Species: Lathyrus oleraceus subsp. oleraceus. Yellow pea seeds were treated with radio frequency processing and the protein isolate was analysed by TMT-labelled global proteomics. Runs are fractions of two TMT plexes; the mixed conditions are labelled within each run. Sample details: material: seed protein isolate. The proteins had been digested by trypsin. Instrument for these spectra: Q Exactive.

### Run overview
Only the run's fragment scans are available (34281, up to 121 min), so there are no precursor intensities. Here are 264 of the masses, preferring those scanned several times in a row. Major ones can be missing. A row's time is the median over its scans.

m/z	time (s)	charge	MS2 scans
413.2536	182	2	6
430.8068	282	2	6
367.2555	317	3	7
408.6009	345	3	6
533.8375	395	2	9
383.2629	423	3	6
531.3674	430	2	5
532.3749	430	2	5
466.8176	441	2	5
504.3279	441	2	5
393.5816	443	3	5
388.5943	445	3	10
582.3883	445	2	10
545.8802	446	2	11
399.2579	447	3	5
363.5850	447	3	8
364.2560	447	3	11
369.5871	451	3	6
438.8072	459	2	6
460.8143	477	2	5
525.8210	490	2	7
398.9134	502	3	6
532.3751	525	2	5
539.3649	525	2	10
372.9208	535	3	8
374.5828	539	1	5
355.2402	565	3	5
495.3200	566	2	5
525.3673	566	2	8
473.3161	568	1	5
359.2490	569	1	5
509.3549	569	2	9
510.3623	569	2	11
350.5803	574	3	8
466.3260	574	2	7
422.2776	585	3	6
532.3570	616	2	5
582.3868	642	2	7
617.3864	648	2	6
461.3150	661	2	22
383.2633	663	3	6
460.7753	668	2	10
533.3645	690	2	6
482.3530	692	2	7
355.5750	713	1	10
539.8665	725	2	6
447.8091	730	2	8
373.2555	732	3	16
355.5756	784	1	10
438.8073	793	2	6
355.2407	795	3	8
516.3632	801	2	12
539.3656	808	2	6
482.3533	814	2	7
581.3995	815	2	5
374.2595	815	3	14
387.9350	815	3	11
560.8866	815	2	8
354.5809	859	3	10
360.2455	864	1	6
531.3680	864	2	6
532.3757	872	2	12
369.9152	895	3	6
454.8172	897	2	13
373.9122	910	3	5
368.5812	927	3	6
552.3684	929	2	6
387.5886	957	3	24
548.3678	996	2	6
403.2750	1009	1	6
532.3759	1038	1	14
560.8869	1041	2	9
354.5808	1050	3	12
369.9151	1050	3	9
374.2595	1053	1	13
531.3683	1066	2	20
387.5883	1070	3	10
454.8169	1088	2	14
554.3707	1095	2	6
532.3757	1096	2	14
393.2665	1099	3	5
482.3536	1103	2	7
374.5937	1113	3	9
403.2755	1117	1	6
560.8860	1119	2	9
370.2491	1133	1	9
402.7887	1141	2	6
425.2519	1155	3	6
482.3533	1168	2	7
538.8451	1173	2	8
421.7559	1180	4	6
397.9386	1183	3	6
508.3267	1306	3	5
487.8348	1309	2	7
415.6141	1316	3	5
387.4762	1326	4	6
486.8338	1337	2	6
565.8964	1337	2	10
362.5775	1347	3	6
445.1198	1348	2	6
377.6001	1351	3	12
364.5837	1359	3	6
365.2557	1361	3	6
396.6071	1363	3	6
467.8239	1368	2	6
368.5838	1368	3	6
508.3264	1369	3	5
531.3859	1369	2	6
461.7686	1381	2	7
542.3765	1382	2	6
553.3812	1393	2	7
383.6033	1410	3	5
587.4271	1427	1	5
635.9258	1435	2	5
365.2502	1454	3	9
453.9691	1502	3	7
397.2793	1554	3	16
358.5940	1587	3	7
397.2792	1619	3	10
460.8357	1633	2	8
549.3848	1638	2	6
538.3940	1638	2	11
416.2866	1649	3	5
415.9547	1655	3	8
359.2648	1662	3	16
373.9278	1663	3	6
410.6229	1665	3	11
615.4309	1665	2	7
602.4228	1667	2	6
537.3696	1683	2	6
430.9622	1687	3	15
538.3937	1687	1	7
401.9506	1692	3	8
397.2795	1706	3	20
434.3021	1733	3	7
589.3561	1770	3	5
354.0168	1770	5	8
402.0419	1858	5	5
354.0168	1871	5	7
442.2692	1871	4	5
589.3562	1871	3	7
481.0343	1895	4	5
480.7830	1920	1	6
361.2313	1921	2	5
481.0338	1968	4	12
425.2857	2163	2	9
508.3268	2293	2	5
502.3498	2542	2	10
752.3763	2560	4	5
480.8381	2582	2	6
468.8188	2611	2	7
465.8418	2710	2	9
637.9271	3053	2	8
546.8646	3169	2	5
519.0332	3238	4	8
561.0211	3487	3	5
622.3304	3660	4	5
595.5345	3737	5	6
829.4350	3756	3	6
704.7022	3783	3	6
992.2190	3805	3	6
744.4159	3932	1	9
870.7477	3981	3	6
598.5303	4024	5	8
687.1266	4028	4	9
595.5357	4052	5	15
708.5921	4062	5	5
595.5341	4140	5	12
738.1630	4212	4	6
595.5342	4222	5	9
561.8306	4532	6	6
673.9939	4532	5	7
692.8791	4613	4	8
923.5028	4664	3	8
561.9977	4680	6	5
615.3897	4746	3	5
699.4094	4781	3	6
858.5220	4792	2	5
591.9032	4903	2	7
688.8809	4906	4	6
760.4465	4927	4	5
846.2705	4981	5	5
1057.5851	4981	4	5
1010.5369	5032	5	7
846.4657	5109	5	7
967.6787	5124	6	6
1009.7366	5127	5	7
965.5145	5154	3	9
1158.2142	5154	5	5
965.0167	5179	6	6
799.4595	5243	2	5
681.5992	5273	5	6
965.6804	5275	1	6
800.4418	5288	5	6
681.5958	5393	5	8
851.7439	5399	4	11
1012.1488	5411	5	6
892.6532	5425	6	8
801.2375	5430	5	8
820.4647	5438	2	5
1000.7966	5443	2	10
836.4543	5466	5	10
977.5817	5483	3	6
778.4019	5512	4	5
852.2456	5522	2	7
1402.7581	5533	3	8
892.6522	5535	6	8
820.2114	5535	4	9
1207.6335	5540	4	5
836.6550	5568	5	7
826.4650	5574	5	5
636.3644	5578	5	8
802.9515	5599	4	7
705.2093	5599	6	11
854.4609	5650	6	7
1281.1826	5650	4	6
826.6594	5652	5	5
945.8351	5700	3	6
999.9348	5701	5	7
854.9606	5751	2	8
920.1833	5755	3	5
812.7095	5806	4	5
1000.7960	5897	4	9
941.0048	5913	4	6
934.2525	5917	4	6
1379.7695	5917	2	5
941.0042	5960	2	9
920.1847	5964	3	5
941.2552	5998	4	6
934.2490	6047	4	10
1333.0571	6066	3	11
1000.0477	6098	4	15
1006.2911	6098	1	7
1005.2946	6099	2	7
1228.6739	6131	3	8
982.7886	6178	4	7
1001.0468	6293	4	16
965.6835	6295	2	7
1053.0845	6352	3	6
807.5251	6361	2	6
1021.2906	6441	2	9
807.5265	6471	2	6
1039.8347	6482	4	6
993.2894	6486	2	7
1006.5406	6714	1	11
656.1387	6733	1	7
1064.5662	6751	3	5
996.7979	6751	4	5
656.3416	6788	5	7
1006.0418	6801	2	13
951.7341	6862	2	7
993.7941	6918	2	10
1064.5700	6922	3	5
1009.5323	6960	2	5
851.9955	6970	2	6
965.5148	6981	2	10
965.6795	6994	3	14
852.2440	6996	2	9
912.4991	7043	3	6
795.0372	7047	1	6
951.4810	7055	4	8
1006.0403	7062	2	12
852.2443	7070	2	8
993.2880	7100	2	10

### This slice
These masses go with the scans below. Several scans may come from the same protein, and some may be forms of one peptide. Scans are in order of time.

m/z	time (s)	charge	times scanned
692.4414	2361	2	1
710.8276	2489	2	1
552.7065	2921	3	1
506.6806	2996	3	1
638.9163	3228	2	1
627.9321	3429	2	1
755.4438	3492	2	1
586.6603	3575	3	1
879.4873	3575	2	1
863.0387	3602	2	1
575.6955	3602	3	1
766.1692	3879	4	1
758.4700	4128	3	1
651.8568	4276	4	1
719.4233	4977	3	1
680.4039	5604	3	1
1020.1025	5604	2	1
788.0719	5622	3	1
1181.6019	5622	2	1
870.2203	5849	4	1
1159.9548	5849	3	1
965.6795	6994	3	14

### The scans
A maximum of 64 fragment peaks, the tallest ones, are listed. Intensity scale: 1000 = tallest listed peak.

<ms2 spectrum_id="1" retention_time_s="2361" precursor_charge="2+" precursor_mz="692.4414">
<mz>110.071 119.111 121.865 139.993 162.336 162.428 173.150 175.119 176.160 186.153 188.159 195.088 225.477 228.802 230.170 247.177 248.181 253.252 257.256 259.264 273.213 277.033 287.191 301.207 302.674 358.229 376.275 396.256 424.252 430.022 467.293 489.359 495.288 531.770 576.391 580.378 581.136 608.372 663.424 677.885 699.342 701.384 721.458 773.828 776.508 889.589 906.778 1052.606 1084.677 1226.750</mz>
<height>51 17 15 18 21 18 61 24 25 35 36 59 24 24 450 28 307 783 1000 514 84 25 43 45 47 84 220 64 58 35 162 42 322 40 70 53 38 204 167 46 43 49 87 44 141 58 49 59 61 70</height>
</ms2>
Candidate: (tmt)-QHIISSIK(tmt) 99%
Protein: Fe2OG dioxygenase domain-containing protein (KIW84_010197, A0A9D4YKJ6)
Assignments: 110.071 imm. H, 230.170 cleaved tag, 358.229 b1, 376.275 y1, 467.293 a2, 489.359 y2, 495.288 b2, 576.391 y3, 580.378 a3, 608.372 b3, 663.424 y4, 721.458 b4, 776.508 y5, 889.589 y6

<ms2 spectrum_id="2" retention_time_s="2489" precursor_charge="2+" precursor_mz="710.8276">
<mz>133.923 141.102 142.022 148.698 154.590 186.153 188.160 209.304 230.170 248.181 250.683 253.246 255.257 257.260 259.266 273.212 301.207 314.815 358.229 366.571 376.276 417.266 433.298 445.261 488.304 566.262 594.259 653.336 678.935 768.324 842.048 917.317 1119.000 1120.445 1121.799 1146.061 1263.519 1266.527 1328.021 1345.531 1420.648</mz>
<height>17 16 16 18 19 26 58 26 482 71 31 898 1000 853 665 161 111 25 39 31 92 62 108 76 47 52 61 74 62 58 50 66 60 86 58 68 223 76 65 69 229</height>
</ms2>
Candidate: [+229.1629]-AGSC[+45.9877]SSC[+45.9877]AGK[+229.1629] 90%
Protein: Ferredoxin-1, chloroplastic (PETF, P09911)
Assignments: 230.170 cleaved tag, 273.212 a1, 301.207 b1, 358.229 b2, 376.276 y1, 417.266 a3, 433.298 y2, 445.261 b3, 566.262 a4, 594.259 b4, 653.336 y4, 768.324 b6, 917.317 b7, 1120.445 y9, 1420.648 precursor

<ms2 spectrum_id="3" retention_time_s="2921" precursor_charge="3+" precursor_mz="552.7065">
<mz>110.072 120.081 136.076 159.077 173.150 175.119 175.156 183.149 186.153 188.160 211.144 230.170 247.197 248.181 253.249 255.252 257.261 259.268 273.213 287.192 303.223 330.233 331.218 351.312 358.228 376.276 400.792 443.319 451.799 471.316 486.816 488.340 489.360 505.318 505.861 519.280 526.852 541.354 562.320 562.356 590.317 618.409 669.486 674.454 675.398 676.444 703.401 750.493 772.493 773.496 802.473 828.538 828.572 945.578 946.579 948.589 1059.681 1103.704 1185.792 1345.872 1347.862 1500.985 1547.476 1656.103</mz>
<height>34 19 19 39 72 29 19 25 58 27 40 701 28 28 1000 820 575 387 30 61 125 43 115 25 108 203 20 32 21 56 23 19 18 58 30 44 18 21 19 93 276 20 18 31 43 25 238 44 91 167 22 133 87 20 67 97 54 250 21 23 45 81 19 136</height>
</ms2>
Candidate: (tmt)-QLK(tmt)PLIEK(tmt) 90%
Protein: Ubiquitin carboxyl-terminal hydrolase (KIW84_061413, A0A9D4W5S2)
Assignments: 230.170 cleaved tag, 330.233 a1, 358.228 b1, 376.276 y1, 443.319 a2, 471.316 b2, 505.318 y2, 618.409 y3, 828.538 y5, 828.572 b3, 1185.792 y6, 1656.103 precursor

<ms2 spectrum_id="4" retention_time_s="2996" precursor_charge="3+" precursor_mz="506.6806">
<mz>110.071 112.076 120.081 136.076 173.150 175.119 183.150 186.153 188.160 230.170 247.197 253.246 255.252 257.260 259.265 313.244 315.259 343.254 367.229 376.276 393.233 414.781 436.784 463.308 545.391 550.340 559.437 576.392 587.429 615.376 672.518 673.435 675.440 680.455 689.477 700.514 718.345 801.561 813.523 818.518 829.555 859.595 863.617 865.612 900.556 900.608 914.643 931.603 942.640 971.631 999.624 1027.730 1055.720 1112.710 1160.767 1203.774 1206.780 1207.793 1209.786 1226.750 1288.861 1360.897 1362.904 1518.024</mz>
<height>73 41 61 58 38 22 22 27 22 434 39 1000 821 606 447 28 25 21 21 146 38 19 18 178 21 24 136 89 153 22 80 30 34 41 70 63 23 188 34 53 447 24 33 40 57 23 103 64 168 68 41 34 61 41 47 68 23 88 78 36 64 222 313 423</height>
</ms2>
Candidate: (tmt)-K(tmt)LELLSK(tmt) 95%
Protein: a variant or close relative of Enoyl reductase (ER) domain-containing protein (KIW84_034988, A0A9D4XZV7)
Assignments: 230.170 cleaved tag, 376.276 y1, 463.308 y2, 559.437 a1, 576.392 y3, 587.429 b1, 672.518 a2, 689.477 y4, 700.514 b2, 801.561 a3, 818.518 y5, 829.555 b3, 914.643 a4, 931.603 y6, 942.640 b4, 1027.730 a5, 1055.720 b5, 1518.024 precursor

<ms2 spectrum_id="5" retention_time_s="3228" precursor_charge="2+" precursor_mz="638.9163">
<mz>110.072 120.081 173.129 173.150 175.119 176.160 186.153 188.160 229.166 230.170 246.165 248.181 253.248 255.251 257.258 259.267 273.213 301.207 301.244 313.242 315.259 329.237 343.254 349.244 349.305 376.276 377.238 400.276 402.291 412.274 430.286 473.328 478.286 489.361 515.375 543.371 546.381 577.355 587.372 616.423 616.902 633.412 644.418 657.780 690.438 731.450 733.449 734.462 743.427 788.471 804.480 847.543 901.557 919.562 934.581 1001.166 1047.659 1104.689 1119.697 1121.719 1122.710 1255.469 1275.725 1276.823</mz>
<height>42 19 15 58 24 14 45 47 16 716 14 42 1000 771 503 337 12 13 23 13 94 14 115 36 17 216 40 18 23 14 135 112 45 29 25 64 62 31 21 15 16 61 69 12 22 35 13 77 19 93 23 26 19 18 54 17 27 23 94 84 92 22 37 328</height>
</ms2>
Candidate: (tmt)-LSLTSGIK(tmt) 99%
Protein: Strictosidine synthase conserved region domain-containing protein (KIW84_043145, A0A9D4XEG1)
Assignments: 230.170 cleaved tag, 315.259 a1, 343.254 b1, 376.276 y1, 402.291 a2, 412.274 b2-H2O, 430.286 b2, 489.361 y2, 515.375 a3, 543.371 b3, 546.381 y3, 616.423 a4, 633.412 y4, 644.418 b4, 731.450 b5, 734.462 y5, 788.471 b6, 847.543 y6, 901.557 b7, 934.581 y7, 1276.823 precursor

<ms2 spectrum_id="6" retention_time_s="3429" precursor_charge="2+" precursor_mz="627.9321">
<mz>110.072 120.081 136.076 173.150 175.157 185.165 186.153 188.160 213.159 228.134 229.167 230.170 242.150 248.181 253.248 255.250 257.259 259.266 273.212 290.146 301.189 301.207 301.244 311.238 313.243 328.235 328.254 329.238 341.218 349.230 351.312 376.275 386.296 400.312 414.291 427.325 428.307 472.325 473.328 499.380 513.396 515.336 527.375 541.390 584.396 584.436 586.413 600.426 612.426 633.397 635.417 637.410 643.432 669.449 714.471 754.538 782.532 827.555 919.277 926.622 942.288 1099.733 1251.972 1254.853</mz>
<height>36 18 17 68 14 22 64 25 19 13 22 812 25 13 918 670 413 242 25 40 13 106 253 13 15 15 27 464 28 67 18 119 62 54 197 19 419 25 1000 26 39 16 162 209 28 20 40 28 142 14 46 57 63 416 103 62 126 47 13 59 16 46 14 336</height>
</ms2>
Candidate: (tmt)-VVIAGIPK(tmt) 99%
Protein: ATP-dependent 6-phosphofructokinase (PFK, A0A9D4WK30)
Assignments: 185.165 internal VI-CO, 213.159 internal VI, 230.170 cleaved tag, 242.150 internal IAG, 301.244 a1, 329.238 b1, 341.218 internal VIAG, 376.275 y1, 400.312 a2, 428.307 b2, 473.328 y2, 513.396 a3, 541.390 b3, 584.436 a4, 586.413 y3, 612.426 b4, 643.432 y4, 669.449 b5, 714.471 y5, 754.538 a6, 782.532 b6, 827.555 y6, 926.622 y7, 1254.853 precursor

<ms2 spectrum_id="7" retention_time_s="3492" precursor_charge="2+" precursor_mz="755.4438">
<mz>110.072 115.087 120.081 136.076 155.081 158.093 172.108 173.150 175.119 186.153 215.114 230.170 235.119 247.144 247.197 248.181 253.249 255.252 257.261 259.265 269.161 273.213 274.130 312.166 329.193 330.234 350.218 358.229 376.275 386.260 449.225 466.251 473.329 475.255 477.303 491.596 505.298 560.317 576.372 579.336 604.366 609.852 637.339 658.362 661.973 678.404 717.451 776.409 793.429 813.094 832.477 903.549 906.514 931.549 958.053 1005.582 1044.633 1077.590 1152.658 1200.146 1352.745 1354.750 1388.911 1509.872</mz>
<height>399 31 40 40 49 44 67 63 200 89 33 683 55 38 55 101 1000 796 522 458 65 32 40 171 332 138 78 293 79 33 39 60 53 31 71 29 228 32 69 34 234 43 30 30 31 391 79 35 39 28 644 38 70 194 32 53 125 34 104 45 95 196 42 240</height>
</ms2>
Candidate: (tmt)-QFVIDVLHPGR 99%
Protein: 40S ribosomal protein S24 (KIW84_063972, A0A9D4WAW9)
Assignments: 110.072 imm. H, 120.081 imm. F, 155.081 internal PG, 158.093 y1-NH3, 175.119 y1, 215.114 y2-NH3, 230.170 cleaved tag, 235.119 internal HP, 247.144 internal FV, 312.166 y3-NH3, 329.193 y3, 330.234 a1, 350.218 internal VLH, 358.229 b1, 449.225 y4-NH3, 466.251 y4, 475.255 internal FVID, 477.303 a2, 505.298 b2, 576.372 a3, 579.336 y5, 604.366 b3, 678.404 y6, 717.451 b4, 776.409 y7-NH3, 793.429 y7, 832.477 b5, 903.549 a6, 906.514 y8, 931.549 b6, 1005.582 y9, 1044.633 b7, 1152.658 y10, 1509.872 precursor

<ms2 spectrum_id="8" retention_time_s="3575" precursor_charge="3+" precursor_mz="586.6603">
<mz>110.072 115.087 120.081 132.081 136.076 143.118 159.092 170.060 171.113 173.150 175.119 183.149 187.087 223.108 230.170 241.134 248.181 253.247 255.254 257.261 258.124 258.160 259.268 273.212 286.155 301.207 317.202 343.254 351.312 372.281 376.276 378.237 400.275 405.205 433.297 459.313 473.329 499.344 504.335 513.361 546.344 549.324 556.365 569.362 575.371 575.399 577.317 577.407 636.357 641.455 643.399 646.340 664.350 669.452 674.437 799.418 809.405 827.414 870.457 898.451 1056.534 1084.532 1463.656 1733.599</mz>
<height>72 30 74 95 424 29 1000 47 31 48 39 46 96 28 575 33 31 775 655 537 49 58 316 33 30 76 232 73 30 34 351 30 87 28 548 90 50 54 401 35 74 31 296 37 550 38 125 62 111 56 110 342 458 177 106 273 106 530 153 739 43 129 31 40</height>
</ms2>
Candidate: (tmt)-SPYSYAWVAAGK(tmt) 99%
Protein: protein disulfide-isomerase (KIW84_020884, A0A9D4Y8K6)
Assignments: 136.076 imm. Y, 143.118 internal VA-CO, 159.092 imm. W, 171.113 internal VA, 230.170 cleaved tag, 258.124 internal AW, 258.160 internal WV-CO, 286.155 internal WV, 317.202 b1, 376.276 y1, 433.297 y2, 504.335 y3, 549.324 a3, 575.371 y4, 577.317 b3, 636.357 a4, 646.340 b4-H2O, 664.350 b4, 674.437 y5, 799.418 a5, 809.405 b5-H2O, 827.414 b5, 870.457 a6, 898.451 b6, 1056.534 a7, 1084.532 b7

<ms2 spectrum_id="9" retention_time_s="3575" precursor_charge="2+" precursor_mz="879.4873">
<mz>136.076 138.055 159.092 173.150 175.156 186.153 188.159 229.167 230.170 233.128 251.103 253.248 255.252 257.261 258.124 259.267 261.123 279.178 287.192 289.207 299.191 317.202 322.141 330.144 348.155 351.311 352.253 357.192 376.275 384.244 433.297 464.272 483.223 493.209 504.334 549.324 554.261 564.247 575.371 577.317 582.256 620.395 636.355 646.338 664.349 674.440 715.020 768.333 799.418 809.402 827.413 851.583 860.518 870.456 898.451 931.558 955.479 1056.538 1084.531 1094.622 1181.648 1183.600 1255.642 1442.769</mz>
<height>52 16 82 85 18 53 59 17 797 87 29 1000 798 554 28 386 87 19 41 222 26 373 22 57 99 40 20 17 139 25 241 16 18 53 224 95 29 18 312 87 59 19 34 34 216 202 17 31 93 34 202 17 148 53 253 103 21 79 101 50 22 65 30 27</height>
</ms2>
The same neutral mass as scan 8, at another charge and at about the same time. Shared peaks include scan 8's b5, b6, b7, y1, y2, y3, y4 and y5.
Candidate: (tmt)-SPYSYAWVAAGK(tmt) 99%
Protein: protein disulfide-isomerase (KIW84_020884, A0A9D4Y8K6)
Assignments: 136.076 imm. Y, 159.092 imm. W, 230.170 cleaved tag, 289.207 a1, 317.202 b1, 322.141 internal SYA, 330.144 internal PYS-H2O, 348.155 internal PYS, 357.192 internal AWV, 376.275 y1, 433.297 y2, 504.334 y3, 549.324 a3, 575.371 y4, 577.317 b3, 582.256 internal PYSYA, 636.355 a4, 646.338 b4-H2O, 664.349 b4, 674.440 y5, 768.333 internal PYSYAW, 799.418 a5, 809.402 b5-H2O, 827.413 b5, 860.518 y6, 870.456 a6, 898.451 b6, 931.558 y7, 1056.538 a7, 1084.531 b7, 1094.622 y8, 1181.648 y9, 1183.600 b8

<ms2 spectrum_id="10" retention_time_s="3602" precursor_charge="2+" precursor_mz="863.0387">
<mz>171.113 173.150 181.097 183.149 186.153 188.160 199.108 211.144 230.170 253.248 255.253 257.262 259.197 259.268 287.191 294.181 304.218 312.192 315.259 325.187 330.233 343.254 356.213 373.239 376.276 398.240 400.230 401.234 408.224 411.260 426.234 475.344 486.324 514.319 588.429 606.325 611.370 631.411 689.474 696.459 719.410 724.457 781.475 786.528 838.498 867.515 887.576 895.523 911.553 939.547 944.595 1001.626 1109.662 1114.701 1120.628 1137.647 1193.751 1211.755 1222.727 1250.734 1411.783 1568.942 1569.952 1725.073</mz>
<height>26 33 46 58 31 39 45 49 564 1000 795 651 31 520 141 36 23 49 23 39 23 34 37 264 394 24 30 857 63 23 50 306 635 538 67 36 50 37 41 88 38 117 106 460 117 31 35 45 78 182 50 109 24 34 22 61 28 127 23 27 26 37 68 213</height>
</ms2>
Candidate: (tmt)-GNLPLGGTPTIVK(tmt) 99%
Protein: protein disulfide-isomerase (KIW84_020884, A0A9D4Y8K6)
Assignments: 171.113 internal LG, 181.097 internal TP-H2O, 183.149 internal LP-CO, 199.108 internal TP, 211.144 internal LP, 230.170 cleaved tag, 259.197 a1, 287.191 b1, 294.181 internal PTI-H2O, 312.192 internal PTI, 325.187 internal NLP, 373.239 a2, 376.276 y1, 401.234 b2, 411.260 internal PTIV, 426.234 internal PLGGT, 475.344 y2, 486.324 a3, 514.319 b3, 588.429 y3, 611.370 b4, 689.474 y4, 696.459 a5, 724.457 b5, 781.475 b6, 786.528 y5, 838.498 b7, 887.576 y6, 911.553 a8, 939.547 b8, 944.595 y7, 1001.626 y8, 1114.701 y9, 1120.628 b10-NH3, 1137.647 b10, 1193.751 y10-H2O, 1211.755 y10, 1222.727 a11, 1250.734 b11, 1725.073 precursor

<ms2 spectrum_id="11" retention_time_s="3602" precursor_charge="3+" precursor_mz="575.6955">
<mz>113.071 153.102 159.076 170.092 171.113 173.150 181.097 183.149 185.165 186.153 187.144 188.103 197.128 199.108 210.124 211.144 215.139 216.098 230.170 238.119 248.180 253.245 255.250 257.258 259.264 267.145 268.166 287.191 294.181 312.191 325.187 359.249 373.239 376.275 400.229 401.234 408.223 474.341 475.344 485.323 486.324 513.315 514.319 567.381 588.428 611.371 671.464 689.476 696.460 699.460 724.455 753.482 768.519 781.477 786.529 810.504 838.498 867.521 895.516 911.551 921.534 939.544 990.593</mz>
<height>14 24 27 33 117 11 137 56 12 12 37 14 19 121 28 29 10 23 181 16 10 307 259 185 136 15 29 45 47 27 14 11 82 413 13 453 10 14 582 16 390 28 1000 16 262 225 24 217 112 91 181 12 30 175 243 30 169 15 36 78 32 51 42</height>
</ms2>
Same neutral mass as scan 10, at another charge and at about the same time. Shared peaks include that scan's b6, b7, b8, y1, y2, y3, y4 and y5.
Candidate: (tmt)-GNLPLGGTPTIVK(tmt) 99%
Protein: protein disulfide-isomerase (KIW84_020884, A0A9D4Y8K6)
Assignments: 159.076 internal GT, 171.113 internal LG, 181.097 internal TP-H2O, 183.149 internal LP-CO, 187.144 internal TI-CO, 197.128 internal TI-H2O, 199.108 internal TP, 211.144 internal LP, 215.139 internal TI, 216.098 internal GGT, 230.170 cleaved tag, 268.166 internal PLG, 287.191 b1, 294.181 internal PTI-H2O, 312.191 internal PTI, 325.187 internal NLP, 359.249 y1-NH3, 373.239 a2, 376.275 y1, 401.234 b2, 475.344 y2, 486.324 a3, 514.319 b3, 588.428 y3, 611.371 b4, 671.464 y4-H2O, 689.476 y4, 696.460 a5, 724.455 b5, 753.482 a6, 768.519 y5-H2O, 781.477 b6, 786.529 y5, 810.504 a7, 838.498 b7, 911.551 a8, 921.534 b8-H2O, 939.544 b8

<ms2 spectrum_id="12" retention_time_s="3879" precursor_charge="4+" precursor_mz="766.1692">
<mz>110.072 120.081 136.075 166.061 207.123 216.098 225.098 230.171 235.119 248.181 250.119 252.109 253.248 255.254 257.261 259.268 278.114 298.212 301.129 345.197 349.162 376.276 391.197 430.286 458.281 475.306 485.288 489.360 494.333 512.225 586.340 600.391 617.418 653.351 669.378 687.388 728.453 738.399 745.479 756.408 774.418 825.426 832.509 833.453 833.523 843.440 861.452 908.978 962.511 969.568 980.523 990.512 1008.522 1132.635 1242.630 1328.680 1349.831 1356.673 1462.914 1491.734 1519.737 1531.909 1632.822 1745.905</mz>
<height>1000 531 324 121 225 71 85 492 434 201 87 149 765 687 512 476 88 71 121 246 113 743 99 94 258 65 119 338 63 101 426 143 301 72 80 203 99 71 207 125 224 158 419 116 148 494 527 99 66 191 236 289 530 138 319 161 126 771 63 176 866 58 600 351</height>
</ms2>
Candidate: (tmt)-DIQTSSFPHNYLLALYHSQQIK(tmt) 99%
Protein: Isoflavone reductase (IFR, P52576)
Assignments: 110.072 imm. H, 120.081 imm. F, 136.075 imm. Y, 207.123 internal PH-CO, 216.098 internal SQ, 225.098 internal HS, 230.171 cleaved tag, 235.119 internal PH, 250.119 internal NY-CO, 252.109 internal HN, 278.114 internal NY, 298.212 internal LLA, 301.129 internal YH, 345.197 b1, 349.162 internal PHN, 376.276 y1, 391.197 internal NYL, 430.286 a2, 458.281 b2, 485.288 y6²⁺, 489.360 y2, 512.225 internal PHNY, 586.340 b3, 600.391 y3-NH3, 617.418 y3, 669.378 b4-H2O, 687.388 b4, 728.453 y4-NH3, 738.399 internal PHNYLL, 745.479 y4, 756.408 b5-H2O, 774.418 b5, 832.509 y5, 833.453 a6, 843.440 b6-H2O, 861.452 b6, 908.978 b14²⁺, 969.568 y6, 980.523 a7, 990.512 b7-H2O, 1008.522 b7, 1132.635 y7, 1242.630 b9, 1328.680 a10, 1356.673 b10, 1491.734 a11, 1519.737 b11, 1632.822 b12, 1745.905 b13

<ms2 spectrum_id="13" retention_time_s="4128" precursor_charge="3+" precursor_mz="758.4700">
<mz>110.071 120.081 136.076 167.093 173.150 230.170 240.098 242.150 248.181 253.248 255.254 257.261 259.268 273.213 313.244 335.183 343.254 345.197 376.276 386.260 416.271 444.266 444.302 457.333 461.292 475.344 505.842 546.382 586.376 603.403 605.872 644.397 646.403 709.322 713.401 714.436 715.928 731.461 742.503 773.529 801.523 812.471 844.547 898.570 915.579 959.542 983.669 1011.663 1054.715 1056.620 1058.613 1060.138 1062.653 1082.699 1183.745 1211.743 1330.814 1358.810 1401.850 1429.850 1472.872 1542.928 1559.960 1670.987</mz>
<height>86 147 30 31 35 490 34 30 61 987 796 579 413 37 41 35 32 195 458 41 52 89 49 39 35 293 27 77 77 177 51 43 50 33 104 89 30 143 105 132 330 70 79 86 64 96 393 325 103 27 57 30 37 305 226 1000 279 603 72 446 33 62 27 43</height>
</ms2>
Candidate: (tmt)-DVK(tmt)PIAEFALQQVK(tmt) 99%
Protein: protein disulfide-isomerase (KIW84_020884, A0A9D4Y8K6)
Assignments: 120.081 imm. F, 230.170 cleaved tag, 242.150 internal LQ, 345.197 b1, 376.276 y1, 416.271 a2, 444.266 b2, 457.333 y2-H2O, 475.344 y2, 586.376 y3-NH3, 603.403 y3, 714.436 y4-NH3, 731.461 y4, 773.529 a3, 801.523 b3, 844.547 y5, 898.570 b4, 915.579 y6, 983.669 a5, 1011.663 b5, 1062.653 y7, 1082.699 b6, 1183.745 a7, 1211.743 b7, 1330.814 a8, 1358.810 b8, 1401.850 a9, 1429.850 b9, 1472.872 y11, 1542.928 b10, 1670.987 b11

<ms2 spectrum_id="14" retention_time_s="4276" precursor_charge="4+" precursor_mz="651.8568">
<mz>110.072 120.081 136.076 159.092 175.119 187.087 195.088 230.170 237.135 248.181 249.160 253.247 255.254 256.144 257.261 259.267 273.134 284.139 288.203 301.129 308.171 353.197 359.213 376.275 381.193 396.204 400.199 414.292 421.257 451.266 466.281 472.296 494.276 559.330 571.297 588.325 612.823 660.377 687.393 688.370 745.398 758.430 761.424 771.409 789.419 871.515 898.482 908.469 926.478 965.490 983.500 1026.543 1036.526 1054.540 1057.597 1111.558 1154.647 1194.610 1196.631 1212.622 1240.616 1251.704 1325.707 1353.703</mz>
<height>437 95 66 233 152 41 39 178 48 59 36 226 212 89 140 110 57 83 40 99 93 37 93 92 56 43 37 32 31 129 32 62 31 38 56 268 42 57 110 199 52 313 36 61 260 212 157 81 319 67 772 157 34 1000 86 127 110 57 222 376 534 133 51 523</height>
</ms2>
Candidate: (tmt)-ELSETHGAWLPPWLAVHYLR 99%
Protein: Uncharacterized protein (KIW84_050848, A0A9D4WKU0)
Assignments: 110.072 imm. H, 136.076 imm. Y, 159.092 imm. W, 175.119 y1, 195.088 internal HG, 230.170 cleaved tag, 237.135 internal VH, 256.144 internal PW-CO, 273.134 internal HY-CO, 284.139 internal PW, 288.203 y2, 301.129 internal HY, 308.171 internal AVH, 359.213 b1, 381.193 internal PPW, 400.199 internal VHY, 421.257 internal LAVH, 451.266 y3, 472.296 b2, 494.276 internal WLPP, 559.330 b3, 571.297 y4-NH3, 588.325 y4, 660.377 a4, 687.393 y5, 688.370 b4, 758.430 y6, 761.424 a5, 771.409 b5-H2O, 789.419 b5, 871.515 y7, 898.482 a6, 908.469 b6-H2O, 926.478 b6, 965.490 b7-H2O, 983.500 b7, 1026.543 a8, 1036.526 b8-H2O, 1054.540 b8, 1057.597 y8, 1154.647 y9, 1212.622 a9, 1240.616 b9, 1251.704 y10, 1325.707 a10, 1353.703 b10

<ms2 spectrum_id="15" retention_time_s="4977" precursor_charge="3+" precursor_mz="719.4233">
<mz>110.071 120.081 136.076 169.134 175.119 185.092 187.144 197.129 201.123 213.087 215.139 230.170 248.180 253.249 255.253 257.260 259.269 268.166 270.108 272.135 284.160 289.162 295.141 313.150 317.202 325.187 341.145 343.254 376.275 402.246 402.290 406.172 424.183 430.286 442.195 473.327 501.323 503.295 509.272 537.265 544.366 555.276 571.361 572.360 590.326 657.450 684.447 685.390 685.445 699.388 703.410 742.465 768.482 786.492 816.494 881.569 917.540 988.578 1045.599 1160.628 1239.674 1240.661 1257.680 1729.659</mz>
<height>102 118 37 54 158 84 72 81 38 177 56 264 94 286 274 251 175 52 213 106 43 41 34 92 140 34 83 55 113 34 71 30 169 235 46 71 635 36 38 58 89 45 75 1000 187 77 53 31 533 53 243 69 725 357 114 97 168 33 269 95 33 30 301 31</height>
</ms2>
Candidate: (tmt)-SLAALTIPDGATIISTINR 99%
Protein: Ubiquinone biosynthesis O-methyltransferase, mitochondrial (COQ3, A0A9D4Y4Z0)
Assignments: 175.119 y1, 185.092 internal PD-CO, 187.144 internal LT-CO, 197.129 internal LT-H2O, 201.123 internal IS, 213.087 internal PD, 215.139 internal LT, 230.170 cleaved tag, 270.108 internal PDG, 272.135 y2-NH3, 289.162 y2, 317.202 b1, 341.145 internal PDGA, 402.246 y3, 402.290 a2, 430.286 b2, 442.195 internal PDGAT, 473.327 a3, 501.323 b3, 503.295 y4, 544.366 a4, 555.276 internal PDGATI, 572.360 b4, 590.326 y5, 657.450 a5, 685.445 b5, 703.410 y6, 768.482 b6-H2O, 786.492 b6, 816.494 y7, 881.569 b7-H2O, 917.540 y8, 988.578 y9, 1045.599 y10, 1160.628 y11, 1239.674 y12-H2O, 1240.661 y12-NH3, 1257.680 y12

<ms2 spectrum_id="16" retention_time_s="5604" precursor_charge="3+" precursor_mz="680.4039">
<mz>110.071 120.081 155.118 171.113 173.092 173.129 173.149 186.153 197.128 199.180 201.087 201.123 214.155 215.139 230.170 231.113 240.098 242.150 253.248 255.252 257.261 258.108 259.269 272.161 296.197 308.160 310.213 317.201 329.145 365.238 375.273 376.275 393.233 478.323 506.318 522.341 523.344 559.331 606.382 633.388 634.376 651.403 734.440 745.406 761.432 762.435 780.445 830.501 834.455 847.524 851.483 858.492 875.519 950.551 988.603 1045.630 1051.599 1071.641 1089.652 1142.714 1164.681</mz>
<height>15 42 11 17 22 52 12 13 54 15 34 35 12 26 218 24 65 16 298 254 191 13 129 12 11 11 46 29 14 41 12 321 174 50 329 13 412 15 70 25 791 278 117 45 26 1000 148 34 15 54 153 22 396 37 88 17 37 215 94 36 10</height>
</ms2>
Candidate: (tmt)-YLQQLLTVAEQFK(tmt) 99%
Protein: protein disulfide-isomerase (KIW84_020884, A0A9D4Y8K6)
Assignments: 120.081 imm. F, 171.113 internal VA, 173.092 internal AE-CO, 173.129 internal TV-CO, 197.128 internal LT-H2O, 201.087 internal AE, 201.123 internal TV, 214.155 internal LQ-CO, 215.139 internal LT, 230.170 cleaved tag, 240.098 internal EQ-H2O, 242.150 internal LQ, 258.108 internal EQ, 272.161 internal TVA, 329.145 internal AEQ, 365.238 a1, 376.275 y1, 393.233 b1, 478.323 a2, 506.318 b2, 523.344 y2, 606.382 a3, 633.388 y3-H2O, 634.376 b3, 651.403 y3, 734.440 a4, 745.406 b4-NH3, 762.435 b4, 780.445 y4, 834.455 y5-NH3, 847.524 a5, 851.483 y5, 858.492 b5-NH3, 875.519 b5, 950.551 y6, 988.603 b6, 1051.599 y7, 1071.641 b7-H2O, 1089.652 b7, 1164.681 y8

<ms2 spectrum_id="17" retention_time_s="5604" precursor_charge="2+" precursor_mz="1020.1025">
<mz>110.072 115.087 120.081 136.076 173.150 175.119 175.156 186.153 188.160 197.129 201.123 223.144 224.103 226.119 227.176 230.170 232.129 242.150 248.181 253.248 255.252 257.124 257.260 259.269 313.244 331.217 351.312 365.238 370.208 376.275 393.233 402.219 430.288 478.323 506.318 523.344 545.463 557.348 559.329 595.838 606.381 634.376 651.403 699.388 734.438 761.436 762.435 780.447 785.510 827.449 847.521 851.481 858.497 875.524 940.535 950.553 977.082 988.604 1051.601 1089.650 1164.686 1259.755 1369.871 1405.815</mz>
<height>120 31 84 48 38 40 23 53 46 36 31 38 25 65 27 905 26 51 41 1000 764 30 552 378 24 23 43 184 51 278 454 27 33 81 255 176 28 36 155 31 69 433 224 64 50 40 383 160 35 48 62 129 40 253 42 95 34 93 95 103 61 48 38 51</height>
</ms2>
The same neutral mass as scan 16, at another charge and at about the same time. Shared peaks include scan 16's y1, y2, y3, y4, y5, y6, y7 and y8.
Candidate: (tmt)-YLQQLLTVAEQFK(tmt) 99%
Protein: protein disulfide-isomerase (KIW84_020884, A0A9D4Y8K6)
Assignments: 120.081 imm. F, 136.076 imm. Y, 201.123 internal TV, 227.176 internal LL, 230.170 cleaved tag, 242.150 internal LQ, 257.124 internal QQ, 365.238 a1, 370.208 internal LQQ, 376.275 y1, 393.233 b1, 478.323 a2, 506.318 b2, 523.344 y2, 606.381 a3, 634.376 b3, 651.403 y3, 734.438 a4, 762.435 b4, 780.447 y4, 847.521 a5, 851.481 y5, 858.497 b5-NH3, 875.524 b5, 950.553 y6, 988.604 b6, 1051.601 y7, 1089.650 b7, 1164.686 y8, 1259.755 b9, 1405.815 y10

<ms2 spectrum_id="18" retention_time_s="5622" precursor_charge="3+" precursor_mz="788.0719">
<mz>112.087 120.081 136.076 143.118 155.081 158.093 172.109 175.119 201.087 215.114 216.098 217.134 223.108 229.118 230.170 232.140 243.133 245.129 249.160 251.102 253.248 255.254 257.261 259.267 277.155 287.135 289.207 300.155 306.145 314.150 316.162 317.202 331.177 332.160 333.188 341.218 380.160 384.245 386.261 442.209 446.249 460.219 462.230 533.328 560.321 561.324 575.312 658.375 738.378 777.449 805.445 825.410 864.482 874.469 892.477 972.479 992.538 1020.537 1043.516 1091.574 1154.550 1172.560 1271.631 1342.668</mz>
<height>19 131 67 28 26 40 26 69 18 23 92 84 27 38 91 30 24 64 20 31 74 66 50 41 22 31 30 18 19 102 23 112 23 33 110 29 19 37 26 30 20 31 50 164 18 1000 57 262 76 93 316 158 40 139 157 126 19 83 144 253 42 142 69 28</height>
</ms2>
Candidate: (tmt)-SPFPFSQAVEAFSYLETGR 99%
Protein: Enoyl reductase (ER) domain-containing protein (KIW84_034988, A0A9D4XZV7)
Assignments: 112.087 imm. R-NH3, 120.081 imm. F, 136.076 imm. Y, 158.093 y1-NH3, 175.119 y1, 201.087 internal EA, 215.114 y2-NH3, 216.098 internal SQ, 217.134 internal PF-CO, 223.108 y4-NH3²⁺, 229.118 internal VE, 230.170 cleaved tag, 232.140 y2, 243.133 internal LE, 245.129 internal PF, 249.160 internal YL-CO, 251.102 internal SY, 277.155 internal YL, 287.135 internal SQA, 289.207 a1, 300.155 internal AVE, 306.145 internal AFS, 314.150 internal PFS-H2O, 316.162 y3-NH3, 317.202 b1, 332.160 internal PFS, 333.188 y3, 386.261 a2, 460.219 internal PFSQ, 462.230 y4, 533.328 a3, 561.324 b3, 575.312 y5, 658.375 b4, 738.378 y6, 777.449 a5, 805.445 b5, 825.410 y7, 864.482 a6, 874.469 b6-H2O, 892.477 b6, 972.479 y8, 992.538 a7, 1020.537 b7, 1043.516 y9, 1091.574 b8, 1154.550 y10-H2O, 1172.560 y10, 1271.631 y11, 1342.668 y12

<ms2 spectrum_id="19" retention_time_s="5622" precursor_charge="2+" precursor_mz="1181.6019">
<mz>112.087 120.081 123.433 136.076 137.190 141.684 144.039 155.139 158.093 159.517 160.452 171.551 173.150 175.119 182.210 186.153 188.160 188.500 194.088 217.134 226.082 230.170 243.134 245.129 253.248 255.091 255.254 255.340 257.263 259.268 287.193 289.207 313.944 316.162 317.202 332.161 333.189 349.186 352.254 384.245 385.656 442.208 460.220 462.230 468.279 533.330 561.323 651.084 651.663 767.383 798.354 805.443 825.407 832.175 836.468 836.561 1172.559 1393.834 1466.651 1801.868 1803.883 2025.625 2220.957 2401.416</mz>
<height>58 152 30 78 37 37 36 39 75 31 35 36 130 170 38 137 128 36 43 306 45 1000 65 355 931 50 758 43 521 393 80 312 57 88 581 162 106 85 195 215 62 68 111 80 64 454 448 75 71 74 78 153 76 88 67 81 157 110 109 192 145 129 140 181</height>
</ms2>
Same neutral mass as scan 18, at another charge and at about the same time. Shared peaks include that scan's b1, b3, b5, y1, y3, y4, y7 and y10.
Candidate: (tmt)-SPFPFSQAVEAFSYLETGR 90%
Protein: Enoyl reductase (ER) domain-containing protein (KIW84_034988, A0A9D4XZV7)
Assignments: 112.087 imm. R-NH3, 120.081 imm. F, 136.076 imm. Y, 158.093 y1-NH3, 175.119 y1, 230.170 cleaved tag, 289.207 a1, 316.162 y3-NH3, 317.202 b1, 332.161 internal PFS, 333.189 y3, 460.220 internal PFSQ, 462.230 y4, 533.330 a3, 561.323 b3, 805.443 b5, 825.407 y7, 1172.559 y10, 1801.868 y16

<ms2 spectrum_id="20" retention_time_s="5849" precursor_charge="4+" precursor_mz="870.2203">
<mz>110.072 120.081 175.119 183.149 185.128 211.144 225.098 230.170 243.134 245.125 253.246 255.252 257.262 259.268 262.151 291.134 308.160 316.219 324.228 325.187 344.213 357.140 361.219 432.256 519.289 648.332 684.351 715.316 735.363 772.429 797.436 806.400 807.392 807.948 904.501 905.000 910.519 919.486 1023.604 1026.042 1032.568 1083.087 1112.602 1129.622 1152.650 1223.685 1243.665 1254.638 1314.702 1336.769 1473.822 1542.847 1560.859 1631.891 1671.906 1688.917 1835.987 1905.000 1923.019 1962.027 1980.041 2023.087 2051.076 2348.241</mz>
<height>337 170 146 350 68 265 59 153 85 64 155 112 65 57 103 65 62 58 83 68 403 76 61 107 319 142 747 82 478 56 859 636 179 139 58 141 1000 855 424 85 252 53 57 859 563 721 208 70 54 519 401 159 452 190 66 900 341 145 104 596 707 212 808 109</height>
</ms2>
Candidate: (tmt)-NPQDLLLEAIHSAGFSGALANPLLASESAVSR 99%
Protein: Complex III subunit II (KIW84_070535, A0A9D4VI25)
Assignments: 110.072 imm. H, 120.081 imm. F, 175.119 y1, 183.149 internal PL-CO, 185.128 internal AI, 211.144 internal PL, 225.098 internal HS, 230.170 cleaved tag, 243.134 internal LE, 245.125 y2-NH3, 262.151 y2, 316.219 a1, 324.228 internal PLL, 325.187 internal NPL, 344.213 b1, 361.219 y3, 432.256 y4, 519.289 y5, 648.332 y6, 684.351 b4, 735.363 y7, 797.436 b5, 806.400 y8, 910.519 b6, 919.486 y9, 1023.604 b7, 1026.042 b18²⁺, 1032.568 y10, 1112.602 y11-NH3, 1129.622 y11, 1152.650 b8, 1223.685 b9, 1243.665 y12, 1314.702 y13, 1336.769 b10, 1473.822 b11, 1542.847 b12-H2O, 1560.859 b12, 1631.891 b13, 1688.917 b14, 1835.987 b15, 1905.000 b16-H2O, 1923.019 b16, 1962.027 b17-H2O, 1980.041 b17, 2023.087 a18, 2051.076 b18

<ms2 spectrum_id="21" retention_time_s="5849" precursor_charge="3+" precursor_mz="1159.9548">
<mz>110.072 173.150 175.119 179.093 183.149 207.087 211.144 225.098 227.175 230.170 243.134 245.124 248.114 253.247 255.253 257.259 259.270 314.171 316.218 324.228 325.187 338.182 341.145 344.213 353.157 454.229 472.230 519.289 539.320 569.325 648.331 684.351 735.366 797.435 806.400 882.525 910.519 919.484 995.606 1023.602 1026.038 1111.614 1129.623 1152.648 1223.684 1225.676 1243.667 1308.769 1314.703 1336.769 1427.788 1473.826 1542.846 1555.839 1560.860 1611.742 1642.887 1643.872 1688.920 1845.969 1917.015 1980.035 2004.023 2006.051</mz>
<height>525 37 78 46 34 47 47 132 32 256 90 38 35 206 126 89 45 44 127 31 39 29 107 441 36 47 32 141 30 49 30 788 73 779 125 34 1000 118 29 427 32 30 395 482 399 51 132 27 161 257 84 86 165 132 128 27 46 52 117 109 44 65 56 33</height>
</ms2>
The same neutral mass as scan 20, in a different charge state and at about the same time. Recurring here: that scan's y5, y6, y7, y8, y9, y11, y12 and y13.
Candidate: (tmt)-NPQDLLLEAIHSAGFSGALANPLLASESAVSR 99%
Protein: Complex III subunit II (KIW84_070535, A0A9D4VI25)
Assignments: 110.072 imm. H, 175.119 y1, 183.149 internal PL-CO, 207.087 internal HS-H2O, 211.144 internal PL, 225.098 internal HS, 227.175 internal LL, 230.170 cleaved tag, 243.134 internal LE, 245.124 y2-NH3, 314.171 internal LEA, 316.218 a1, 324.228 internal PLL, 325.187 internal NPL, 338.182 internal IHS, 341.145 internal PQD, 344.213 b1, 353.157 internal HSAG, 454.229 internal PQDL, 519.289 y5, 569.325 b3, 648.331 y6, 684.351 b4, 735.366 y7, 797.435 b5, 806.400 y8, 882.525 a6, 910.519 b6, 919.484 y9, 995.606 a7, 1023.602 b7, 1026.038 b18²⁺, 1111.614 y11-H2O, 1129.623 y11, 1152.648 b8, 1223.684 b9, 1243.667 y12, 1308.769 a10, 1314.703 y13, 1336.769 b10, 1427.788 y14, 1473.826 b11, 1542.846 b12-H2O, 1555.839 y16, 1560.860 b12, 1642.887 y17, 1643.872 b31-NH3²⁺, 1688.920 b14, 1980.035 b17

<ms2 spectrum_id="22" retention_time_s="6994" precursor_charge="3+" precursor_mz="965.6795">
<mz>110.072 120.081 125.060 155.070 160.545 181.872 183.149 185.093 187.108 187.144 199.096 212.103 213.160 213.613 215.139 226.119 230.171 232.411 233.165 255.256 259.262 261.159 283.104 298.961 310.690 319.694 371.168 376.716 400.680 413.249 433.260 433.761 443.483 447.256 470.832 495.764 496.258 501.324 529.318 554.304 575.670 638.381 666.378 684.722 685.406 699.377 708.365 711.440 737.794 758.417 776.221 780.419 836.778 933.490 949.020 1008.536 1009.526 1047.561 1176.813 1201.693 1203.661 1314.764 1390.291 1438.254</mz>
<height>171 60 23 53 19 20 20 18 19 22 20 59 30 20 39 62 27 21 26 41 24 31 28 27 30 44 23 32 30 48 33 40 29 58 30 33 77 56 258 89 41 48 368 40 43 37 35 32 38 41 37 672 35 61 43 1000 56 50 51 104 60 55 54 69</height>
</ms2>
Candidate: no peptide assigned

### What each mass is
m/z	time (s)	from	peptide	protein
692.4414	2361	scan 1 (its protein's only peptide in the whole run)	(tmt)-QHIISSIK(tmt)	Fe2OG dioxygenase domain-containing protein (A0A9D4YKJ6) (rests on one peptide)
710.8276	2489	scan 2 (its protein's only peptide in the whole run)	[+229.1629]-AGSC[+45.9877]SSC[+45.9877]AGK[+229.1629]	PETF (rests on one peptide)
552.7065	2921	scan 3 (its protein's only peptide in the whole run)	(tmt)-QLK(tmt)PLIEK(tmt)	Ubiquitin carboxyl-terminal hydrolase (A0A9D4W5S2) (rests on one peptide)
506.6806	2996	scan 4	(tmt)-K(tmt)LELLSK(tmt)	a variant or close relative of Enoyl reductase (ER) domain-containing protein (A0A9D4XZV7)
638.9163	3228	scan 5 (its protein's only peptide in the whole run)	(tmt)-LSLTSGIK(tmt)	Strictosidine synthase conserved region domain-containing protein (A0A9D4XEG1) (rests on one peptide)
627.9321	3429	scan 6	(tmt)-VVIAGIPK(tmt)	PFK
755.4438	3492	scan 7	(tmt)-QFVIDVLHPGR	40S ribosomal protein S24 (A0A9D4WAW9)
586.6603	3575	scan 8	(tmt)-SPYSYAWVAAGK(tmt)	protein disulfide-isomerase (A0A9D4Y8K6)
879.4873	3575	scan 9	(tmt)-SPYSYAWVAAGK(tmt)	protein disulfide-isomerase (A0A9D4Y8K6)
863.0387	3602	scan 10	(tmt)-GNLPLGGTPTIVK(tmt)	protein disulfide-isomerase (A0A9D4Y8K6)
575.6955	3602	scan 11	(tmt)-GNLPLGGTPTIVK(tmt)	protein disulfide-isomerase (A0A9D4Y8K6)
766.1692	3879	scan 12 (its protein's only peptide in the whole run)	(tmt)-DIQTSSFPHNYLLALYHSQQIK(tmt)	IFR (rests on one peptide)
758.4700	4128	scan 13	(tmt)-DVK(tmt)PIAEFALQQVK(tmt)	protein disulfide-isomerase (A0A9D4Y8K6)
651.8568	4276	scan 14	(tmt)-ELSETHGAWLPPWLAVHYLR	Uncharacterized protein (A0A9D4WKU0)
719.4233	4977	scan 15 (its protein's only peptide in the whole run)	(tmt)-SLAALTIPDGATIISTINR	COQ3 (rests on one peptide)
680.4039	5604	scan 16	(tmt)-YLQQLLTVAEQFK(tmt)	protein disulfide-isomerase (A0A9D4Y8K6)
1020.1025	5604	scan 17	(tmt)-YLQQLLTVAEQFK(tmt)	protein disulfide-isomerase (A0A9D4Y8K6)
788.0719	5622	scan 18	(tmt)-SPFPFSQAVEAFSYLETGR	Enoyl reductase (ER) domain-containing protein (A0A9D4XZV7)
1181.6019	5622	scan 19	(tmt)-SPFPFSQAVEAFSYLETGR	Enoyl reductase (ER) domain-containing protein (A0A9D4XZV7)
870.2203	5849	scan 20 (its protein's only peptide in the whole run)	(tmt)-NPQDLLLEAIHSAGFSGALANPLLASESAVSR	Complex III subunit II (A0A9D4VI25) (rests on one peptide)
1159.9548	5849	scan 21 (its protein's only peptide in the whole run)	(tmt)-NPQDLLLEAIHSAGFSGALANPLLASESAVSR	Complex III subunit II (A0A9D4VI25) (rests on one peptide)
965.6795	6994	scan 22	unlabelled	-

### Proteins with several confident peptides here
- Scans 4, 18 and 19: 2 peptides of Enoyl reductase (ER) domain-containing protein (KIW84_034988, A0A9D4XZV7) or of its close relatives.
- Scans 8, 9, 10, 11, 13, 16 and 17: 4 peptides of protein disulfide-isomerase (KIW84_020884, A0A9D4Y8K6). These scans cover residues 122-135, 312-324, 326-337 and 390-402 of its 435 residues.